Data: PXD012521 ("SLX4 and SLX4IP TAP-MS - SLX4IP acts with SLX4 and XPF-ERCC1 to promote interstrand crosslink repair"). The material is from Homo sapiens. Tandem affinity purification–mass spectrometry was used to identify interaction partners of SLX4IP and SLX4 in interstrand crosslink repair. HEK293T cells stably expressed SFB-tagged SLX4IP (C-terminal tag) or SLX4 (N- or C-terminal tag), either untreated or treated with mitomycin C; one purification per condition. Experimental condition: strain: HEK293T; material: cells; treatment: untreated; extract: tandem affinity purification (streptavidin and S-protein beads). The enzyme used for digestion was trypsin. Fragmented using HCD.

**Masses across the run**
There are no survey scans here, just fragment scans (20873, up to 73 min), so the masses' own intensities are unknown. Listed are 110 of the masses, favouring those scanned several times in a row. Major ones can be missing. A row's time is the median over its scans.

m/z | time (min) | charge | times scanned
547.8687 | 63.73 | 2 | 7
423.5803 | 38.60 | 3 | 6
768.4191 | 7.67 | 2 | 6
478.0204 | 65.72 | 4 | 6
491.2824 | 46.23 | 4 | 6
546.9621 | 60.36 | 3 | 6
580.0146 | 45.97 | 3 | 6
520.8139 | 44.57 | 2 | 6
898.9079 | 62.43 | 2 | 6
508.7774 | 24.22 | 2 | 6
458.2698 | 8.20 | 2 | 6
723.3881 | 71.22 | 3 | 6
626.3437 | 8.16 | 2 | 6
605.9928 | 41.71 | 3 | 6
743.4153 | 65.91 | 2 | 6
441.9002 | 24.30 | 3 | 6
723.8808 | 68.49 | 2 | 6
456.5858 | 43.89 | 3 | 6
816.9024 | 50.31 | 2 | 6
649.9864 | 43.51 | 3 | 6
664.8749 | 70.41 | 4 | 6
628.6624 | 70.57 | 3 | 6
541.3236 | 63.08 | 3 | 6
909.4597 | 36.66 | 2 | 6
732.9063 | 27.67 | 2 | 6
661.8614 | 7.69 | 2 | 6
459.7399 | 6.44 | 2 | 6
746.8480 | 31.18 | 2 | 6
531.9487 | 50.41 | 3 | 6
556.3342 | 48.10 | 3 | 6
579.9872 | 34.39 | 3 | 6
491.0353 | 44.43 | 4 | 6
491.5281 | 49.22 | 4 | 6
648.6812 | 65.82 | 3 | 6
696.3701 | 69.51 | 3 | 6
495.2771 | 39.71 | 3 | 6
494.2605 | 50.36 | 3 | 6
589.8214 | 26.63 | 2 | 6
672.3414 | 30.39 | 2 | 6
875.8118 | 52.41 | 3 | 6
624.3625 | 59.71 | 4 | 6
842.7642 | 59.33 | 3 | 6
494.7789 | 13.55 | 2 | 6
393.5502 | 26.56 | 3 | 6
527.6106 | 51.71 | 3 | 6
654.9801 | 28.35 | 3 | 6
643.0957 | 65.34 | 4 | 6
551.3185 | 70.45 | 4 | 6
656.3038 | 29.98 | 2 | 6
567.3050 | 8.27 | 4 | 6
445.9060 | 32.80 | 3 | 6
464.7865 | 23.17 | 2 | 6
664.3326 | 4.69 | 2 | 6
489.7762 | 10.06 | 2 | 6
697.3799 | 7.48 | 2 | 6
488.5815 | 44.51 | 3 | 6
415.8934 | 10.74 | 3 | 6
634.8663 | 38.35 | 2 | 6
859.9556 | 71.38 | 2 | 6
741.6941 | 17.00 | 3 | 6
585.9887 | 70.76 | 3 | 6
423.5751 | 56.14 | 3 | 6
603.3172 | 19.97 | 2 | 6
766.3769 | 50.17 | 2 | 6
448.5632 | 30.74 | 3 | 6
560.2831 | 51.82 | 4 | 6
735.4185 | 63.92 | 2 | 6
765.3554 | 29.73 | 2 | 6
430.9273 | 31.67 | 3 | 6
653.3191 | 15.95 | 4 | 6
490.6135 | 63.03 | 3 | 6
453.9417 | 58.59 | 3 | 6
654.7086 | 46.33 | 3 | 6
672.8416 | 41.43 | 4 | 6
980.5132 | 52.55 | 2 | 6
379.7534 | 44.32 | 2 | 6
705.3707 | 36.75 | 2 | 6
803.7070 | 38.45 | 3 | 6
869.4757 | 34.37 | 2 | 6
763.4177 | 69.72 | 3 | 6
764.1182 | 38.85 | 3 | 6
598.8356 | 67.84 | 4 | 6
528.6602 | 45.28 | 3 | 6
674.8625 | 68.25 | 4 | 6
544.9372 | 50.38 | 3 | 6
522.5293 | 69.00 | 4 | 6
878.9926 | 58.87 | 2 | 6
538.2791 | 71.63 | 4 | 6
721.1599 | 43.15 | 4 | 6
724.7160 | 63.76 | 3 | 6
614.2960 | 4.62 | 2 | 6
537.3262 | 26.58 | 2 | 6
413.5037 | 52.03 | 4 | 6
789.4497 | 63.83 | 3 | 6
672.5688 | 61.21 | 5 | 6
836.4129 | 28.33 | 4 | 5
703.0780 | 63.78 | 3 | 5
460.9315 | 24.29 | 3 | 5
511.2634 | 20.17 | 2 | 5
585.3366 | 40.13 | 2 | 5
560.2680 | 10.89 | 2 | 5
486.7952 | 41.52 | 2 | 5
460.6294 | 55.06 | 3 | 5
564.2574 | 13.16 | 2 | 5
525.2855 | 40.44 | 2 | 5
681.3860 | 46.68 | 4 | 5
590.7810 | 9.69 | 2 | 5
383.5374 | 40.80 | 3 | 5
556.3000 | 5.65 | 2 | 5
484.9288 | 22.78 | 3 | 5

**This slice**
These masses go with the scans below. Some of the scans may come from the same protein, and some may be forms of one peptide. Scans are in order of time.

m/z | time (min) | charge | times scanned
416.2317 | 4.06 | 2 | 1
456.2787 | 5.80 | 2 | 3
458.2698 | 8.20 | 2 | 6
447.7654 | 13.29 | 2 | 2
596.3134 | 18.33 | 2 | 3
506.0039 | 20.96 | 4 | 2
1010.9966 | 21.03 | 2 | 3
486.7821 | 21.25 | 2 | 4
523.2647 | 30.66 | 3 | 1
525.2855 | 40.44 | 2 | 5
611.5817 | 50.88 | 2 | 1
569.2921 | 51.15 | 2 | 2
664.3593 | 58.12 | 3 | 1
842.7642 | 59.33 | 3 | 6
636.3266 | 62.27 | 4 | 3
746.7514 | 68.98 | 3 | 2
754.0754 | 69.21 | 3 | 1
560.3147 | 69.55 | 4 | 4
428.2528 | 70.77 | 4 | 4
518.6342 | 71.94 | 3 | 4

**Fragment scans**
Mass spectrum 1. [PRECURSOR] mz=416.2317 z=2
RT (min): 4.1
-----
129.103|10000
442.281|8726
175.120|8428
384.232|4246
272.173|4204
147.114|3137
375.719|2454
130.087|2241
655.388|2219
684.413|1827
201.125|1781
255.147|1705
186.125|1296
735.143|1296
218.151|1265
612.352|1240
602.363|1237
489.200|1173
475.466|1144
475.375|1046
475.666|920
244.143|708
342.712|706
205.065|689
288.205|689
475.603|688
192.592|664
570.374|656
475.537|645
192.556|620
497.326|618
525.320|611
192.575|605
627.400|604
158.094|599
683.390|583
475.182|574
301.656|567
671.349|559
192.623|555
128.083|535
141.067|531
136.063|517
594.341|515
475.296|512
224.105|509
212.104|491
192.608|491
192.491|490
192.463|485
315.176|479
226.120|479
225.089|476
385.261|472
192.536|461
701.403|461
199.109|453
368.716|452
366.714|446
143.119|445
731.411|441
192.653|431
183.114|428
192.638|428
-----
Candidate: M(ox)GGKGIPR
Confidence: 99%
Annotated peaks:
| m/z | ion |
|---|---|
| 175.120 | y1 |
| 272.173 | y2 |
| 385.261 | y3 |
| 442.281 | y4 |
| 570.374 | y5 |
| 627.400 | y6 |
| 684.413 | y7 |
| 342.712 | y7^2+ |
| 205.065 | b2 |
| 224.105 | b5^2+ |
| 158.094 | y1-NH3 |
| 255.147 | y2-NH3 |
| 141.067 | b2-CH4SO |
| 384.232 | prec-CH4SO^2+ |

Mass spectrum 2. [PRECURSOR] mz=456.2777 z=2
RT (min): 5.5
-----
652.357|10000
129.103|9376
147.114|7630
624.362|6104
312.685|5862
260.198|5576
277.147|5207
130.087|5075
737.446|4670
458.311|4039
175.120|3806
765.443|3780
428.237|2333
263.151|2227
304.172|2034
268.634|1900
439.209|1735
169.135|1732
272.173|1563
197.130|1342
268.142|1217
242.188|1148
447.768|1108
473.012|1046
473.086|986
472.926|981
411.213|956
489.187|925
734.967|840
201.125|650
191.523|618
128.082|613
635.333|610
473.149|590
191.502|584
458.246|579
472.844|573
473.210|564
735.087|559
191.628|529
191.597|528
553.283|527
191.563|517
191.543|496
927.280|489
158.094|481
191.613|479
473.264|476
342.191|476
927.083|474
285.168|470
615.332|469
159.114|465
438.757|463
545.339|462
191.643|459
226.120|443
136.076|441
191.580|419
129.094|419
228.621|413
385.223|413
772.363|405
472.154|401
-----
Candidate: QRGNPVLK
Confidence: 98%
Annotated peaks:
| m/z | ion |
|---|---|
| 147.114 | y1 |
| 260.198 | y2 |
| 285.168 | b2 |
| 342.191 | b3 |
| 228.621 | b4^2+ |
| 553.283 | b5 |
| 277.147 | b5^2+ |
| 652.357 | b6 |
| 765.443 | b7 |
| 129.103 | y1-H2O |
| 130.087 | y1-NH3 |
| 242.188 | y2-H2O |
| 268.142 | b2-NH3 |
| 439.209 | b4-NH3 |
| 268.634 | b5-NH3^2+ |
| 635.333 | b6-NH3 |
| 624.362 | a6 |
| 737.446 | a7 |
| 447.768 | prec-NH3^2+ |
| 169.135 | internal PV-CO |
| 197.130 | internal PV |

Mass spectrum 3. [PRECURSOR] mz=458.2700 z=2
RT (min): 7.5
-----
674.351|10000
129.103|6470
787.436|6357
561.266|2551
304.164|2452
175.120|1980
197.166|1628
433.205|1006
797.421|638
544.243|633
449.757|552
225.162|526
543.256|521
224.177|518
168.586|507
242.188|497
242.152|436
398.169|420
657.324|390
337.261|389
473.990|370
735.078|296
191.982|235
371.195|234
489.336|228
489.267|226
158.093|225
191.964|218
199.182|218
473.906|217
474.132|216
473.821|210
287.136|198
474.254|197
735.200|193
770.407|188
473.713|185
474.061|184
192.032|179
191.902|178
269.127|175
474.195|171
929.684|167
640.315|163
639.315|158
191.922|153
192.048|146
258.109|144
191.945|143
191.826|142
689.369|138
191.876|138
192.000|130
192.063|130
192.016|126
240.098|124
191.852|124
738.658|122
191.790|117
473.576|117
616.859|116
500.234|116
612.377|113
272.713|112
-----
Candidate: KLLQEER
Confidence: 90%
Annotated peaks:
| m/z | ion |
|---|---|
| 175.120 | y1 |
| 304.164 | y2 |
| 433.205 | y3 |
| 561.266 | y4 |
| 674.351 | y5 |
| 787.436 | y6 |
| 242.188 | b2 |
| 612.377 | b5 |
| 158.093 | y1-NH3 |
| 287.136 | y2-NH3 |
| 543.256 | y4-H2O |
| 544.243 | y4-NH3 |
| 657.324 | y5-NH3 |
| 770.407 | y6-NH3 |
| 224.177 | b2-H2O |
| 225.162 | b2-NH3 |
| 337.261 | b3-H2O |
| 449.757 | prec-NH3^2+ |
| 240.098 | internal QE-H2O |
| 242.152 | internal LQ |
| 258.109 | internal QE |
| 371.195 | internal LQE |

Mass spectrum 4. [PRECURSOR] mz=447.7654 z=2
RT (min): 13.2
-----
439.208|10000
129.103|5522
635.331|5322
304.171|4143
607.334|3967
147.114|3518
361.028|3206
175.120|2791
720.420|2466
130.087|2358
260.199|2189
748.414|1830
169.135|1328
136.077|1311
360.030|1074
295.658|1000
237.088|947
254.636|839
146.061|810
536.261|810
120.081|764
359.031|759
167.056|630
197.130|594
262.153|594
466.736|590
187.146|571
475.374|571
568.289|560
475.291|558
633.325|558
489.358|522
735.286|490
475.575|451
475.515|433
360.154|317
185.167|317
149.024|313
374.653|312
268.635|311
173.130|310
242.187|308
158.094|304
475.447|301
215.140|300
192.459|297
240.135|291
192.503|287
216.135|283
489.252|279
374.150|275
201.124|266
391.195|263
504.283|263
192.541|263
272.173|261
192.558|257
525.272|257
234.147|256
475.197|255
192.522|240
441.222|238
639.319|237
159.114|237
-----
Against scan 2, the neutral mass is about 17.02 Da lighter. Recurring here: that scan's y1 and y2. Moved by the same mass, divided by the ion's charge: that scan's b5 to 536.261, b5^2+ to 268.635, b6 to 635.331, b7 to 748.414.
Candidate: (pyro)-QRGNPVLK
Confidence: 98%
Annotated peaks:
| m/z | ion |
|---|---|
| 147.114 | y1 |
| 260.199 | y2 |
| 439.208 | b4 |
| 536.261 | b5 |
| 268.635 | b5^2+ |
| 635.331 | b6 |
| 748.414 | b7 |
| 129.103 | y1-H2O |
| 130.087 | y1-NH3 |
| 242.187 | y2-H2O |
| 607.334 | a6 |
| 720.420 | a7 |

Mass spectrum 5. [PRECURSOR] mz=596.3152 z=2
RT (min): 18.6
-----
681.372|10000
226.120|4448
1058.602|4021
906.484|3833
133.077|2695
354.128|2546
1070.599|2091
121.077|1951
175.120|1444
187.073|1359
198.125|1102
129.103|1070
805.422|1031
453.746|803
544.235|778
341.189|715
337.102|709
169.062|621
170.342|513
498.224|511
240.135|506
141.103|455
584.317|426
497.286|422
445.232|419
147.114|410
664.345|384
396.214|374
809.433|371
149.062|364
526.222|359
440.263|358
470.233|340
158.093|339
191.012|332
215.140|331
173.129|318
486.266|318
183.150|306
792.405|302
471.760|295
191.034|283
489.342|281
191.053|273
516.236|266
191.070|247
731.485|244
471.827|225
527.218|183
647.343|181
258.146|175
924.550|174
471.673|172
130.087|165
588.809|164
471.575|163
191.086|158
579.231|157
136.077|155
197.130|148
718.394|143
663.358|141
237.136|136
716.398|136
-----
Candidate: EGVPQPSGPPAR
Confidence: 99%
Annotated peaks:
| m/z | ion |
|---|---|
| 175.120 | y1 |
| 440.263 | y4 |
| 497.286 | y5 |
| 584.317 | y6 |
| 681.372 | y7 |
| 341.189 | y7^2+ |
| 809.433 | y8 |
| 906.484 | y9 |
| 453.746 | y9^2+ |
| 187.073 | b2 |
| 158.093 | y1-NH3 |
| 663.358 | y7-H2O |
| 664.345 | y7-NH3 |
| 792.405 | y8-NH3 |
| 396.214 | y8-H2O^2+ |
| 445.232 | y9-NH3^2+ |
| 169.062 | b2-H2O |
| 258.146 | a3 |
| 197.130 | internal VP |
| 198.125 | internal PQ-CO |
| 226.120 | internal PQ |

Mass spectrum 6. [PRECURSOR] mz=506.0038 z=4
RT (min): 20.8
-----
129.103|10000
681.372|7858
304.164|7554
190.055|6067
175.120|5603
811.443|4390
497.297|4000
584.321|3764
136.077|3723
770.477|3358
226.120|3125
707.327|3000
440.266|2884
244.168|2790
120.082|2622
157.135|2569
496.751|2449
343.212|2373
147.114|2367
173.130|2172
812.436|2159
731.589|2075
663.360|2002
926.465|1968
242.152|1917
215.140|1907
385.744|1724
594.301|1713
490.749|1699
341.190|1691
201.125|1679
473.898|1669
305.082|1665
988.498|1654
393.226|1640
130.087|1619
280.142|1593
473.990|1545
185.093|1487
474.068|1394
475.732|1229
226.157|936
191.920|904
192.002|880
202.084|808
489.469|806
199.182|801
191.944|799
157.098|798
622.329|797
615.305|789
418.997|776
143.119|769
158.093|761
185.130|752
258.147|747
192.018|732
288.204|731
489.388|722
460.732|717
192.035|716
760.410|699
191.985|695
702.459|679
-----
Relative to scan 5, the neutral mass is about 829.37 Da heavier. Recurring here: that scan's y1, y4, y6, y7 and y7^2+.
Candidate: (ac)-M(ox)DPGKDKEGVPQPSGPPAR
Confidence: 90%
Annotated peaks:
| m/z | ion |
|---|---|
| 175.120 | y1 |
| 343.212 | y3 |
| 440.266 | y4 |
| 584.321 | y6 |
| 681.372 | y7 |
| 341.190 | y7^2+ |
| 190.055 | b1 |
| 305.082 | b2 |
| 158.093 | y1-NH3 |
| 663.360 | y7-H2O |

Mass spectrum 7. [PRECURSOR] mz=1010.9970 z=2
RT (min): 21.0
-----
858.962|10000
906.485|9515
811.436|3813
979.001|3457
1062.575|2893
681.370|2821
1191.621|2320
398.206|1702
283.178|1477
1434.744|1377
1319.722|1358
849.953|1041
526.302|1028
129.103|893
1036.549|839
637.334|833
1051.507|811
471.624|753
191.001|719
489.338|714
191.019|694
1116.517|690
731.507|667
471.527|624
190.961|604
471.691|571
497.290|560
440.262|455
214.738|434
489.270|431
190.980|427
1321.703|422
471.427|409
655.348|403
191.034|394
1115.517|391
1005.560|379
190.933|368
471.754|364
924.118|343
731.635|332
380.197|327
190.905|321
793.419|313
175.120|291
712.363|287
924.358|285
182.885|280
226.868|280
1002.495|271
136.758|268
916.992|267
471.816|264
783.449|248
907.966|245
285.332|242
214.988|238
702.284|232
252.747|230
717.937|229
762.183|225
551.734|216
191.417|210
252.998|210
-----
The same neutral mass as scan 6, in a different charge state and at about the same time. Recurring here: scan 6's y1, y4 and y7.
Candidate: (ac)-M(ox)DPGKDKEGVPQPSGPPAR
Confidence: 99%
Annotated peaks:
| m/z | ion |
|---|---|
| 175.120 | y1 |
| 440.262 | y4 |
| 497.290 | y5 |
| 681.370 | y7 |
| 906.485 | y9 |
| 1005.560 | y10 |
| 1062.575 | y11 |
| 1191.621 | y12 |
| 1319.722 | y13 |
| 1434.744 | y14 |
| 858.962 | y17^2+ |
| 702.284 | b6 |
| 1115.517 | b10 |
| 849.953 | y17-H2O^2+ |
| 907.966 | y18-NH3^2+ |
| 1051.507 | b10-CH4SO |
| 979.001 | prec-CH4SO^2+ |
| 1002.495 | prec-NH3^2+ |
| 283.178 | internal PGK |
| 398.206 | internal DPGK |
| 526.302 | internal PGKDK |
| 655.348 | internal PGKDKE |

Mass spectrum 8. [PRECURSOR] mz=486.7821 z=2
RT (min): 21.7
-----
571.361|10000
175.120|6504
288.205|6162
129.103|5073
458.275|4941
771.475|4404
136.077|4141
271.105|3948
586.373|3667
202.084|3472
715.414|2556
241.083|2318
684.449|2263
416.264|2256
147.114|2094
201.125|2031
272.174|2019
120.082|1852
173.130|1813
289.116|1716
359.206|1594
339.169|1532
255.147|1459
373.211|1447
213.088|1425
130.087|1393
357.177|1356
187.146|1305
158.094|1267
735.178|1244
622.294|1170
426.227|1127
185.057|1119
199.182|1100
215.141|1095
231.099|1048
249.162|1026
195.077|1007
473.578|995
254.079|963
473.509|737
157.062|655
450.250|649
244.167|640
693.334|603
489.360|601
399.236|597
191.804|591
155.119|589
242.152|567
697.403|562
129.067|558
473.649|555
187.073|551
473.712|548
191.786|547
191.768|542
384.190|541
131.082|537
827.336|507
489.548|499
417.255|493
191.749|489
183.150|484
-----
Candidate: SNSIIVSPR
Confidence: 99%
Annotated peaks:
| m/z | ion |
|---|---|
| 175.120 | y1 |
| 272.174 | y2 |
| 359.206 | y3 |
| 458.275 | y4 |
| 571.361 | y5 |
| 684.449 | y6 |
| 771.475 | y7 |
| 202.084 | b2 |
| 289.116 | b3 |
| 158.094 | y1-NH3 |
| 255.147 | y2-NH3 |
| 185.057 | b2-NH3 |
| 271.105 | b3-H2O |
| 384.190 | b4-H2O |
| 173.130 | internal SI-CO |
| 201.125 | internal SI |

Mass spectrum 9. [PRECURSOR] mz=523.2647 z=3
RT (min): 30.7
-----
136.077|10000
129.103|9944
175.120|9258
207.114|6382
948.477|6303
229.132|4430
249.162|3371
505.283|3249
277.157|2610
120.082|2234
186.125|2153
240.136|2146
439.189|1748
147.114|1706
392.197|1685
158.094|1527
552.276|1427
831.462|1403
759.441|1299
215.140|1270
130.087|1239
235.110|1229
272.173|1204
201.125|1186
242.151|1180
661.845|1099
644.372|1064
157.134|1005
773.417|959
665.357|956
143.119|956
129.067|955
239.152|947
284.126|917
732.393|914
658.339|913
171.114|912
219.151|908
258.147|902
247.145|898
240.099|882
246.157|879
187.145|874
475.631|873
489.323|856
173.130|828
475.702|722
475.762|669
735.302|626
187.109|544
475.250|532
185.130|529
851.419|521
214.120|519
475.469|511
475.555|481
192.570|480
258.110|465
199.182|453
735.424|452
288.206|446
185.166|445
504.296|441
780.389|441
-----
Candidate: AYEQKPADLLM(diox)EK
Confidence: 90%
Annotated peaks:
| m/z | ion |
|---|---|
| 147.114 | y1 |
| 439.189 | y3 |
| 552.276 | y4 |
| 665.357 | y5 |
| 780.389 | y6 |
| 851.419 | y7 |
| 948.477 | y8 |
| 235.110 | b2 |
| 129.103 | y1-H2O |
| 130.087 | y1-NH3 |
| 258.147 | y2-H2O |
| 658.339 | y11-H2O^2+ |
| 207.114 | a2 |
| 284.126 | internal PAD |
| 136.077 | imm Y |

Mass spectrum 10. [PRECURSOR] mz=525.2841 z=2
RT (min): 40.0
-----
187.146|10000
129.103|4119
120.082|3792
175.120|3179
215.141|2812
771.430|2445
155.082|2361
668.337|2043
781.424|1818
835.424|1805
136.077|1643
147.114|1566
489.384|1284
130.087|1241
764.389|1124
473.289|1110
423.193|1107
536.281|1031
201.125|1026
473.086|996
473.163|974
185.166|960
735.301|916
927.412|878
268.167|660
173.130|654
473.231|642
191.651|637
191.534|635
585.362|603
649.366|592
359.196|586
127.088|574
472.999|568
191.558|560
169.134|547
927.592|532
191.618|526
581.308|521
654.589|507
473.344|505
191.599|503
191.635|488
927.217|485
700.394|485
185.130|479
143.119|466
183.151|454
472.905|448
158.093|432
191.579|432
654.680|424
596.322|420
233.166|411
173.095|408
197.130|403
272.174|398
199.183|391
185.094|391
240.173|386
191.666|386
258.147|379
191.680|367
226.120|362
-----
Candidate: TLADIIM(ox)EK
Confidence: 99%
Annotated peaks:
| m/z | ion |
|---|---|
| 147.114 | y1 |
| 423.193 | y3 |
| 536.281 | y4 |
| 649.366 | y5 |
| 764.389 | y6 |
| 835.424 | y7 |
| 215.141 | b2 |
| 129.103 | y1-H2O |
| 130.087 | y1-NH3 |
| 258.147 | y2-H2O |
| 359.196 | y3-CH4SO |
| 585.362 | y5-CH4SO |
| 700.394 | y6-CH4SO |
| 771.430 | y7-CH4SO |
| 197.130 | b2-H2O |
| 268.167 | b3-H2O |
| 187.146 | a2 |

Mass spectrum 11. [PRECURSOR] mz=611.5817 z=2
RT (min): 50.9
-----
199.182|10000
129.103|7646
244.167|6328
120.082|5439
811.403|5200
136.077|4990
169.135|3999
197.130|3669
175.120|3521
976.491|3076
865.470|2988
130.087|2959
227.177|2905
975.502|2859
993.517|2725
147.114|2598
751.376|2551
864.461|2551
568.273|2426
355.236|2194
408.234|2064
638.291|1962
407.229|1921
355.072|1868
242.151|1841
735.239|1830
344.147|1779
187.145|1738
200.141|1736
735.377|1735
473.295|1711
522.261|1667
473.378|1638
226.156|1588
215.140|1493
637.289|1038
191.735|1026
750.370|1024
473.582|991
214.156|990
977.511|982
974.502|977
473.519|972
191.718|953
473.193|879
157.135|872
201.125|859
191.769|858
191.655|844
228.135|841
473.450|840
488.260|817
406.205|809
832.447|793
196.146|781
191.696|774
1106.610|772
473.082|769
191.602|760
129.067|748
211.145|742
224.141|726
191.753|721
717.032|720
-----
Candidate: none found

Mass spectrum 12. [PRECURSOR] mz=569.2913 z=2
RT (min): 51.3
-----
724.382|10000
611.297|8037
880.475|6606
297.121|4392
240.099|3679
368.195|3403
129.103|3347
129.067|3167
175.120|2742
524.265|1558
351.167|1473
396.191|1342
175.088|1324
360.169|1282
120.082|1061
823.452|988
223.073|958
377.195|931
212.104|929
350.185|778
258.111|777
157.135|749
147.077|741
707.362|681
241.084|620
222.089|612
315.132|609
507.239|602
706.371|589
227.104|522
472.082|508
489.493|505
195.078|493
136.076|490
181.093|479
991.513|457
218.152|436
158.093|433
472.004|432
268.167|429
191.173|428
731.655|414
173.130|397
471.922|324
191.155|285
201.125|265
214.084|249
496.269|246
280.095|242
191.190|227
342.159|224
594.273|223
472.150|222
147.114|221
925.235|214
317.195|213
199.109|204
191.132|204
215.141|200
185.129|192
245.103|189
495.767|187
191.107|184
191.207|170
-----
Candidate: EQGVLSFW(ox)R
Confidence: 90%
Annotated peaks:
| m/z | ion |
|---|---|
| 175.120 | y1 |
| 377.195 | y2 |
| 524.265 | y3 |
| 611.297 | y4 |
| 724.382 | y5 |
| 823.452 | y6 |
| 880.475 | y7 |
| 258.111 | b2 |
| 315.132 | b3 |
| 158.093 | y1-NH3 |
| 360.169 | y2-NH3 |
| 507.239 | y3-NH3 |
| 594.273 | y4-NH3 |
| 706.371 | y5-H2O |
| 707.362 | y5-NH3 |
| 991.513 | y8-NH3 |
| 495.767 | y8-H2O^2+ |
| 240.099 | b2-H2O |
| 241.084 | b2-NH3 |
| 297.121 | b3-H2O |
| 396.191 | b4-H2O |
| 173.130 | internal LS-CO |
| 201.125 | internal LS |
| 120.082 | imm F |

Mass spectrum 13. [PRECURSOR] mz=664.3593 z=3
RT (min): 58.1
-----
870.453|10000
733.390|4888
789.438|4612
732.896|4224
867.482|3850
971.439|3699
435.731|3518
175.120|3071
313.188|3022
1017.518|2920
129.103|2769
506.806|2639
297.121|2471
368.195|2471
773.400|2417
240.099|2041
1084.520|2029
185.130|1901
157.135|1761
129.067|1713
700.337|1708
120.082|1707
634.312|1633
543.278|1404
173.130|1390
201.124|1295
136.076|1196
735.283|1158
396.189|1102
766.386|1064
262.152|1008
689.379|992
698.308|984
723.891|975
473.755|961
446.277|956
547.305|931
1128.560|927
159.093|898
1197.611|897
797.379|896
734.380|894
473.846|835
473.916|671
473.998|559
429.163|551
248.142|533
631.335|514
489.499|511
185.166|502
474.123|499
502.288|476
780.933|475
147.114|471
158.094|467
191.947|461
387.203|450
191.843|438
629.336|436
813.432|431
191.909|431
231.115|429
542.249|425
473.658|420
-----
Candidate: EQGVLSFW(diox)RGNLANVIR
Confidence: 40%
Lower-ranked matches: other (prob. 60%)
Annotated peaks:
| m/z | ion |
|---|---|
| 175.120 | y1 |
| 506.806 | y9^2+ |
| 689.379 | y11^2+ |
| 732.896 | y12^2+ |
| 789.438 | y13^2+ |
| 867.482 | y15^2+ |
| 158.094 | y1-NH3 |
| 723.891 | y12-H2O^2+ |
| 240.099 | b2-H2O |
| 297.121 | b3-H2O |
| 396.189 | b4-H2O |
| 120.082 | imm F |
| 159.093 | imm W |

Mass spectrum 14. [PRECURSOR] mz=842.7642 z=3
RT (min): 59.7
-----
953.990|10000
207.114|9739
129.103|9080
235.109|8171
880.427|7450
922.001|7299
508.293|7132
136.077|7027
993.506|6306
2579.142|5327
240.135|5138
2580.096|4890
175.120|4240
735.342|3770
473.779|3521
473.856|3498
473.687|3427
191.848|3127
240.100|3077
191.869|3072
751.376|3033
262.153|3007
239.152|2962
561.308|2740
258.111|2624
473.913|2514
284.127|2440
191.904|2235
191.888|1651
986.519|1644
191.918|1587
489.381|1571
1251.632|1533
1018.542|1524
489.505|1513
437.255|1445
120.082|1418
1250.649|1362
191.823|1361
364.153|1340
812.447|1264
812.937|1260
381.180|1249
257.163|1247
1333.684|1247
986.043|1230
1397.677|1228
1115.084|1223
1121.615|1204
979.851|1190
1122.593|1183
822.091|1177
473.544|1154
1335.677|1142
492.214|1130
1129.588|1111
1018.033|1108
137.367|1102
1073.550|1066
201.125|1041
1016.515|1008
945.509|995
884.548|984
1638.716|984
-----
Candidate: AYEQKPADLLM(ox)EKLEQDFVSR
Confidence: 99%
Annotated peaks:
| m/z | ion |
|---|---|
| 175.120 | y1 |
| 262.153 | y2 |
| 508.293 | y4 |
| 751.376 | y6 |
| 880.427 | y7 |
| 993.506 | y8 |
| 1121.615 | y9 |
| 561.308 | y9^2+ |
| 1250.649 | y10 |
| 1397.677 | y11 |
| 953.990 | y16^2+ |
| 1018.033 | y17^2+ |
| 235.109 | b2 |
| 364.153 | b3 |
| 492.214 | b4 |
| 1016.515 | b9 |
| 1129.588 | b10 |
| 1333.684 | y11-CH4SO |
| 986.043 | y17-CH4SO^2+ |
| 1073.550 | y18-NH3^2+ |
| 207.114 | a2 |
| 240.100 | internal EQ-H2O |
| 257.163 | internal QK |
| 258.111 | internal EQ |
| 284.127 | internal PAD |
| 120.082 | imm F |
| 136.077 | imm Y |
| 1018.542 | y17^2+ M+1 |

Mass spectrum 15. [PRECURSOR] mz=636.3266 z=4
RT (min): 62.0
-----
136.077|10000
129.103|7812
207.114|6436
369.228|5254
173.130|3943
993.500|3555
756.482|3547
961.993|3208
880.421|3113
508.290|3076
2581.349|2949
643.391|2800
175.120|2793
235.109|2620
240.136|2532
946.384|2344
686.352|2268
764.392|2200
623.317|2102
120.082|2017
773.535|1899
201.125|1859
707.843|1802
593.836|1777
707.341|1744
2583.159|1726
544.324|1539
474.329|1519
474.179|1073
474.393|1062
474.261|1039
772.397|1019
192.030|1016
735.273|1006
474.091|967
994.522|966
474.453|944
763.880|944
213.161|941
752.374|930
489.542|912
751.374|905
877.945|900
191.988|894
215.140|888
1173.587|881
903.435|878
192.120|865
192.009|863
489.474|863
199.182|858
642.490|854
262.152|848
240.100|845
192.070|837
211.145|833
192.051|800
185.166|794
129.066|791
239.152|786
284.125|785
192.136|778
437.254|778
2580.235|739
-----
Relative to scan 14, the neutral mass is about 16.01 Da heavier. Shared peaks include scan 14's b2, y1, y2, y4, y6, y7 and y8. Moved by the same mass, divided by the ion's charge: that scan's y16^2+ to 961.993.
Candidate: AYEQKPADLLM(diox)EKLEQDFVSR
Confidence: 90%
Annotated peaks:
| m/z | ion |
|---|---|
| 175.120 | y1 |
| 262.152 | y2 |
| 508.290 | y4 |
| 623.317 | y5 |
| 751.374 | y6 |
| 880.421 | y7 |
| 993.500 | y8 |
| 707.341 | y11^2+ |
| 763.880 | y12^2+ |
| 877.945 | y14^2+ |
| 961.993 | y16^2+ |
| 235.109 | b2 |
| 903.435 | b8 |
| 207.114 | a2 |
| 284.125 | internal PAD |
| 120.082 | imm F |
| 136.077 | imm Y |
| 707.843 | y11^2+ M+1 |

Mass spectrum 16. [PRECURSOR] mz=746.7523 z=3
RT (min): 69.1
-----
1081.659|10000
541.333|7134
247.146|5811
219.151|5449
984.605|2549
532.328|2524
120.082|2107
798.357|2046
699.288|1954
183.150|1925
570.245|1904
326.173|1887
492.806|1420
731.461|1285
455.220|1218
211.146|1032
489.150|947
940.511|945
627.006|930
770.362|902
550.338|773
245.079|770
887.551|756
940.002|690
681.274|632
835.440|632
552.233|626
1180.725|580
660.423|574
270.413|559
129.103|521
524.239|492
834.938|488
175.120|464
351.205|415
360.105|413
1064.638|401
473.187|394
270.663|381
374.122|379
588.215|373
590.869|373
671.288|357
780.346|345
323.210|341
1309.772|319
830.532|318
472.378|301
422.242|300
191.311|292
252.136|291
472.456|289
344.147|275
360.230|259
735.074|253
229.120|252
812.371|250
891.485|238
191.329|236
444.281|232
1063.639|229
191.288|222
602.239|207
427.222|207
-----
Candidate: FVIPLDEDEVPPGVAKPLFR
Confidence: 99%
Annotated peaks:
| m/z | ion |
|---|---|
| 175.120 | y1 |
| 532.328 | y4 |
| 660.423 | y5 |
| 731.461 | y6 |
| 830.532 | y7 |
| 887.551 | y8 |
| 444.281 | y8^2+ |
| 984.605 | y9 |
| 492.806 | y9^2+ |
| 1081.659 | y10 |
| 541.333 | y10^2+ |
| 1180.725 | y11 |
| 590.869 | y11^2+ |
| 1309.772 | y12 |
| 834.938 | y15^2+ |
| 891.485 | y16^2+ |
| 940.002 | y17^2+ |
| 627.006 | y17^3+ |
| 247.146 | b2 |
| 360.230 | b3 |
| 1064.638 | y10-NH3 |
| 219.151 | a2 |
| 183.150 | internal IP-CO |
| 211.146 | internal IP |
| 229.120 | internal LD |
| 245.079 | internal DE |
| 252.136 | internal PPG |
| 326.173 | internal PLD |
| 344.147 | internal DEV |
| 351.205 | internal VPPG |
| 360.105 | internal DED |
| 374.122 | internal EDE |
| 422.242 | internal PPGVA |
| 455.220 | internal PLDE |
| 489.150 | internal DEDE |
| 550.338 | internal PPGVAK |
| 570.245 | internal PLDED |
| 699.288 | internal PLDEDE |
| 120.082 | imm F |
| 835.440 | y15^2+ M+1 |
| 940.511 | y17^2+ M+1 |

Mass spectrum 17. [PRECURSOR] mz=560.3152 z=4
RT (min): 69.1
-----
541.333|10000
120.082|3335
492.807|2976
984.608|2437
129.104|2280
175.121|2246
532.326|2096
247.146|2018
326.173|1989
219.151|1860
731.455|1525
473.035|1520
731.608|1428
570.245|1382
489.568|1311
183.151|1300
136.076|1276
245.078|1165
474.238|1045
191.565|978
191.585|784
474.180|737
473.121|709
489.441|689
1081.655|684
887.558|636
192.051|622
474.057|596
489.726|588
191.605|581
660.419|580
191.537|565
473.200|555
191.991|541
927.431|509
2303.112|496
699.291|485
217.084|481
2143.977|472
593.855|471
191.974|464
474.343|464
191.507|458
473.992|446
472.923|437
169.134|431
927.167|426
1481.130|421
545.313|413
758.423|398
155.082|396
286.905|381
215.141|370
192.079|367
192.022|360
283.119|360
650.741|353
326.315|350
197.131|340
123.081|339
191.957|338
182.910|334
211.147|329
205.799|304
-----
The same neutral mass as scan 16, in a different charge state and at about the same time. Shared peaks include scan 16's y4, y5, y6, y8, y9, y9^2+, y10 and y10^2+.
Candidate: FVIPLDEDEVPPGVAKPLFR
Confidence: 90%
Annotated peaks:
| m/z | ion |
|---|---|
| 175.121 | y1 |
| 532.326 | y4 |
| 660.419 | y5 |
| 731.455 | y6 |
| 887.558 | y8 |
| 984.608 | y9 |
| 492.807 | y9^2+ |
| 1081.655 | y10 |
| 541.333 | y10^2+ |
| 247.146 | b2 |
| 219.151 | a2 |
| 155.082 | internal PG |
| 169.134 | internal VP-CO |
| 183.151 | internal IP-CO |
| 197.131 | internal VP |
| 211.147 | internal IP |
| 217.084 | internal DE-CO |
| 245.078 | internal DE |
| 326.173 | internal PLD |
| 570.245 | internal PLDED |
| 699.291 | internal PLDEDE |
| 120.082 | imm F |

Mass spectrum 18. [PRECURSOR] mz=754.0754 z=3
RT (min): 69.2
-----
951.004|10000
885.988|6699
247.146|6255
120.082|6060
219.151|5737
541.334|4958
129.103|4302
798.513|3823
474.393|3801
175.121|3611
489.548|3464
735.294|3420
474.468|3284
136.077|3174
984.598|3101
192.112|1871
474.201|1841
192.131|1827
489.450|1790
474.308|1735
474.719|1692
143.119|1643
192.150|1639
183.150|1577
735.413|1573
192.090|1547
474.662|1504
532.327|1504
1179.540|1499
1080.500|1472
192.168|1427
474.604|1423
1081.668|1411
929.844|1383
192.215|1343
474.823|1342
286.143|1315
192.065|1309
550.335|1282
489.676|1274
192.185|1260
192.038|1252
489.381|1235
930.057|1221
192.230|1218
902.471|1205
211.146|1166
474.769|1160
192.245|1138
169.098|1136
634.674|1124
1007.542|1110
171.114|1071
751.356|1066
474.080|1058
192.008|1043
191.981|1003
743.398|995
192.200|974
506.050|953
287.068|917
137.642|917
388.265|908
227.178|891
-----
Candidate: FVIPLDEDEVPPGVAKPLFR with a sodium ion in place of a proton (+21.982 Da) (unlocalised)
Confidence: 40%
Lower-ranked matches: other (prob. 60%)
Annotated peaks:
| m/z | ion |
|---|---|
| 175.121 | y1 |
| 532.327 | y4 |
| 984.598 | y9 |
| 1081.668 | y10 |
| 541.334 | y10^2+ |
| 902.471 | y16^2+ |
| 951.004 | y17^2+ |
| 1007.542 | y18^2+ |
| 247.146 | b2 |
| 1080.500 | b9 |
| 219.151 | a2 |
| 550.335 | internal PPGVAK |
| 120.082 | imm F |

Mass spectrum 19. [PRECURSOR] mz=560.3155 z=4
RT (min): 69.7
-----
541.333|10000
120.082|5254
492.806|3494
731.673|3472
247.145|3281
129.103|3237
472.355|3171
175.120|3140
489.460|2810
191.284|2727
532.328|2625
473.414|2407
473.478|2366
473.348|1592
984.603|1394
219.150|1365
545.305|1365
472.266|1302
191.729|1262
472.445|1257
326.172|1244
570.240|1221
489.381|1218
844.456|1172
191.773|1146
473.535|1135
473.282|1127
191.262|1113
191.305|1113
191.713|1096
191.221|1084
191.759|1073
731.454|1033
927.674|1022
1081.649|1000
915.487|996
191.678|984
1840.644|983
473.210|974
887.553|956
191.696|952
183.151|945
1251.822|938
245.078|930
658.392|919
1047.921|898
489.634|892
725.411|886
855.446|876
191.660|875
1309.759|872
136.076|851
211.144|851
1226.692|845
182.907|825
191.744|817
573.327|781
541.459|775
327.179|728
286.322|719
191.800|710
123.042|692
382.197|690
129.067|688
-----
Same precursor as scan 17. The peaks in common include scan 17's y1, y4, y6, y8, y9, y9^2+, y10 and y10^2+.
Candidate: FVIPLDEDEVPPGVAKPLFR
Confidence: 90%
Annotated peaks:
| m/z | ion |
|---|---|
| 175.120 | y1 |
| 532.328 | y4 |
| 731.454 | y6 |
| 887.553 | y8 |
| 984.603 | y9 |
| 492.806 | y9^2+ |
| 1081.649 | y10 |
| 541.333 | y10^2+ |
| 1309.759 | y12 |
| 247.145 | b2 |
| 219.150 | a2 |
| 326.172 | internal PLD |
| 570.240 | internal PLDED |
| 120.082 | imm F |

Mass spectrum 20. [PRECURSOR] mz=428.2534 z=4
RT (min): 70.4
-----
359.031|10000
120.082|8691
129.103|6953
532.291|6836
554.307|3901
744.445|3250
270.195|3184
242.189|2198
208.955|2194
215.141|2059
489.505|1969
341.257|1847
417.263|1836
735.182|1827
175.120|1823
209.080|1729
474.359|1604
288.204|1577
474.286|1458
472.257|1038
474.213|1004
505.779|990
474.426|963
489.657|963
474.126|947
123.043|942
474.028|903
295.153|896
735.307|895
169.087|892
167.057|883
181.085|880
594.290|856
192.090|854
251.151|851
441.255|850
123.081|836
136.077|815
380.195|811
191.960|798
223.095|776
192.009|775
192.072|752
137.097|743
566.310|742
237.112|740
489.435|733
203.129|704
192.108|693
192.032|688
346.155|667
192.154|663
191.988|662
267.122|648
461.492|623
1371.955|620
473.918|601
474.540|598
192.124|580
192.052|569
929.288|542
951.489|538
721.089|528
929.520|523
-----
Candidate: RLFDVLHEPFLKVP
Confidence: 99%
Annotated peaks:
| m/z | ion |
|---|---|
| 215.141 | y2 |
| 270.195 | b2 |
| 417.263 | b3 |
| 532.291 | b4 |
| 744.445 | b6 |
| 441.255 | b7^2+ |
| 505.779 | b8^2+ |
| 554.307 | b9^2+ |
| 341.257 | internal LKV |
| 380.195 | internal LHE |
| 120.082 | imm F |

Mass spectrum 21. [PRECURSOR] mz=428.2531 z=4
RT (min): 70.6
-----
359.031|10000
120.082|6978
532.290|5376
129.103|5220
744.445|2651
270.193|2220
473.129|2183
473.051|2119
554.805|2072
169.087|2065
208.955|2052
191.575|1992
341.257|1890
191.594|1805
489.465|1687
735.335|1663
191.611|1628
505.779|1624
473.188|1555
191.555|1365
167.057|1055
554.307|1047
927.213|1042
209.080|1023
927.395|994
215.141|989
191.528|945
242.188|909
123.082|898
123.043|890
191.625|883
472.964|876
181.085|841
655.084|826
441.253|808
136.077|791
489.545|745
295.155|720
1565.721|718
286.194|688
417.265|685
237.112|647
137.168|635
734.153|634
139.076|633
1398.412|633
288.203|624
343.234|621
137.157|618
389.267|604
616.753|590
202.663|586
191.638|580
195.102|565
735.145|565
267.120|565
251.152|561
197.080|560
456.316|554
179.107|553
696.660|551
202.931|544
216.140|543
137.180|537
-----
Same precursor as scan 20 and at about the same time. Shared peaks include scan 20's b2, b3, b4, b6, b7^2+, b8^2+, b9^2+ and y2.
Candidate: RLFDVLHEPFLKVP
Confidence: 99%
Annotated peaks:
| m/z | ion |
|---|---|
| 215.141 | y2 |
| 343.234 | y3 |
| 456.316 | y4 |
| 270.193 | b2 |
| 417.265 | b3 |
| 532.290 | b4 |
| 744.445 | b6 |
| 441.253 | b7^2+ |
| 505.779 | b8^2+ |
| 554.307 | b9^2+ |
| 389.267 | a3 |
| 341.257 | internal LKV |
| 120.082 | imm F |

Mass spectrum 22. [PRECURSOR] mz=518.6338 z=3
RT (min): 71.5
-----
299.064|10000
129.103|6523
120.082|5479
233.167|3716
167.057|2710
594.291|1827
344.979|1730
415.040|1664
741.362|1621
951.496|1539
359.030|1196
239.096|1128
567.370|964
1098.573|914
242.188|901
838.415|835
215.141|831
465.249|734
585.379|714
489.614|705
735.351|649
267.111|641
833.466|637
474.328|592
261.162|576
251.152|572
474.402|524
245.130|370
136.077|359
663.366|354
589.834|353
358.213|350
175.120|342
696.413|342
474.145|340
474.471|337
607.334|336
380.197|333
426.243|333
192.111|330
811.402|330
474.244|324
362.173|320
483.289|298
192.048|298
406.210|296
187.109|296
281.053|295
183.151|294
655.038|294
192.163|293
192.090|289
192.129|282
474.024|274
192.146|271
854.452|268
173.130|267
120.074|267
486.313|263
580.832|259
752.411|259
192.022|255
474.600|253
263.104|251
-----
Candidate: LFDVLHEPFLKVP
Confidence: 90%
Annotated peaks:
| m/z | ion |
|---|---|
| 215.141 | y2 |
| 261.162 | b2 |
| 854.452 | b7 |
| 951.496 | b8 |
| 1098.573 | b9 |
| 233.167 | a2 |
| 358.213 | internal PFL |
| 362.173 | internal FDV |
| 380.197 | internal LHE |
| 465.249 | internal DVLH |
| 486.313 | internal PFLK |
| 585.379 | internal PFLKV |
| 120.082 | imm F |

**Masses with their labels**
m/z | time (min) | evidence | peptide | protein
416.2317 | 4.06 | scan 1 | M(ox)GGKGIPR | DNAJA3
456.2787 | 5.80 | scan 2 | QRGNPVLK | ERCC1
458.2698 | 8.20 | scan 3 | KLLQEER | -
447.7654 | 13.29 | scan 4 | (pyro)-QRGNPVLK | ERCC1
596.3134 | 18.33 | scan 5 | EGVPQPSGPPAR | ERCC1
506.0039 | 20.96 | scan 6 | (ac)-M(ox)DPGKDKEGVPQPSGPPAR | ERCC1
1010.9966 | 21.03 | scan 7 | (ac)-M(ox)DPGKDKEGVPQPSGPPAR | ERCC1
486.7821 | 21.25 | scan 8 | SNSIIVSPR | ERCC1
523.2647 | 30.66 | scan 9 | AYEQKPADLLM(diox)EK | ERCC1
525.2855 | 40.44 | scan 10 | TLADIIM(ox)EK | BYSL
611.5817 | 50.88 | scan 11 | unlabelled | -
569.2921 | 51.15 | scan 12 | EQGVLSFW(ox)R | SLC25A5 (or a close relative)
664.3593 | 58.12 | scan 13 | EQGVLSFW(diox)RGNLANVIR (only a guess) | SLC25A5 (or a close relative), if the peptide is right
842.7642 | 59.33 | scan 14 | AYEQKPADLLM(ox)EKLEQDFVSR | ERCC1
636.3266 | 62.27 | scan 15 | AYEQKPADLLM(diox)EKLEQDFVSR | ERCC1
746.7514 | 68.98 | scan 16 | FVIPLDEDEVPPGVAKPLFR | ERCC1
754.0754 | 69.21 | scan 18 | FVIPLDEDEVPPGVAKPLFR, carrying a sodium ion in place of a proton (+21.982 Da) at an undetermined site (only a guess) | ERCC1, if the peptide is right
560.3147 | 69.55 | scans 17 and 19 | FVIPLDEDEVPPGVAKPLFR | ERCC1
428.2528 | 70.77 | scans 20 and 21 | RLFDVLHEPFLKVP | ERCC1
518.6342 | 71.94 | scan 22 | LFDVLHEPFLKVP | ERCC1

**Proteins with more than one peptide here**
- Scans 2, 4, 5, 6, 7, 8, 9, 14, 15, 16, 17, 19, 20, 21 and 22: 9 peptides of DNA excision repair protein ERCC-1 (ERCC1, P07992). These scans cover residues 1-19, 22-41, 98-114, 214-234 and 284-297 of its 297 residues. Scan 18 may belong here too.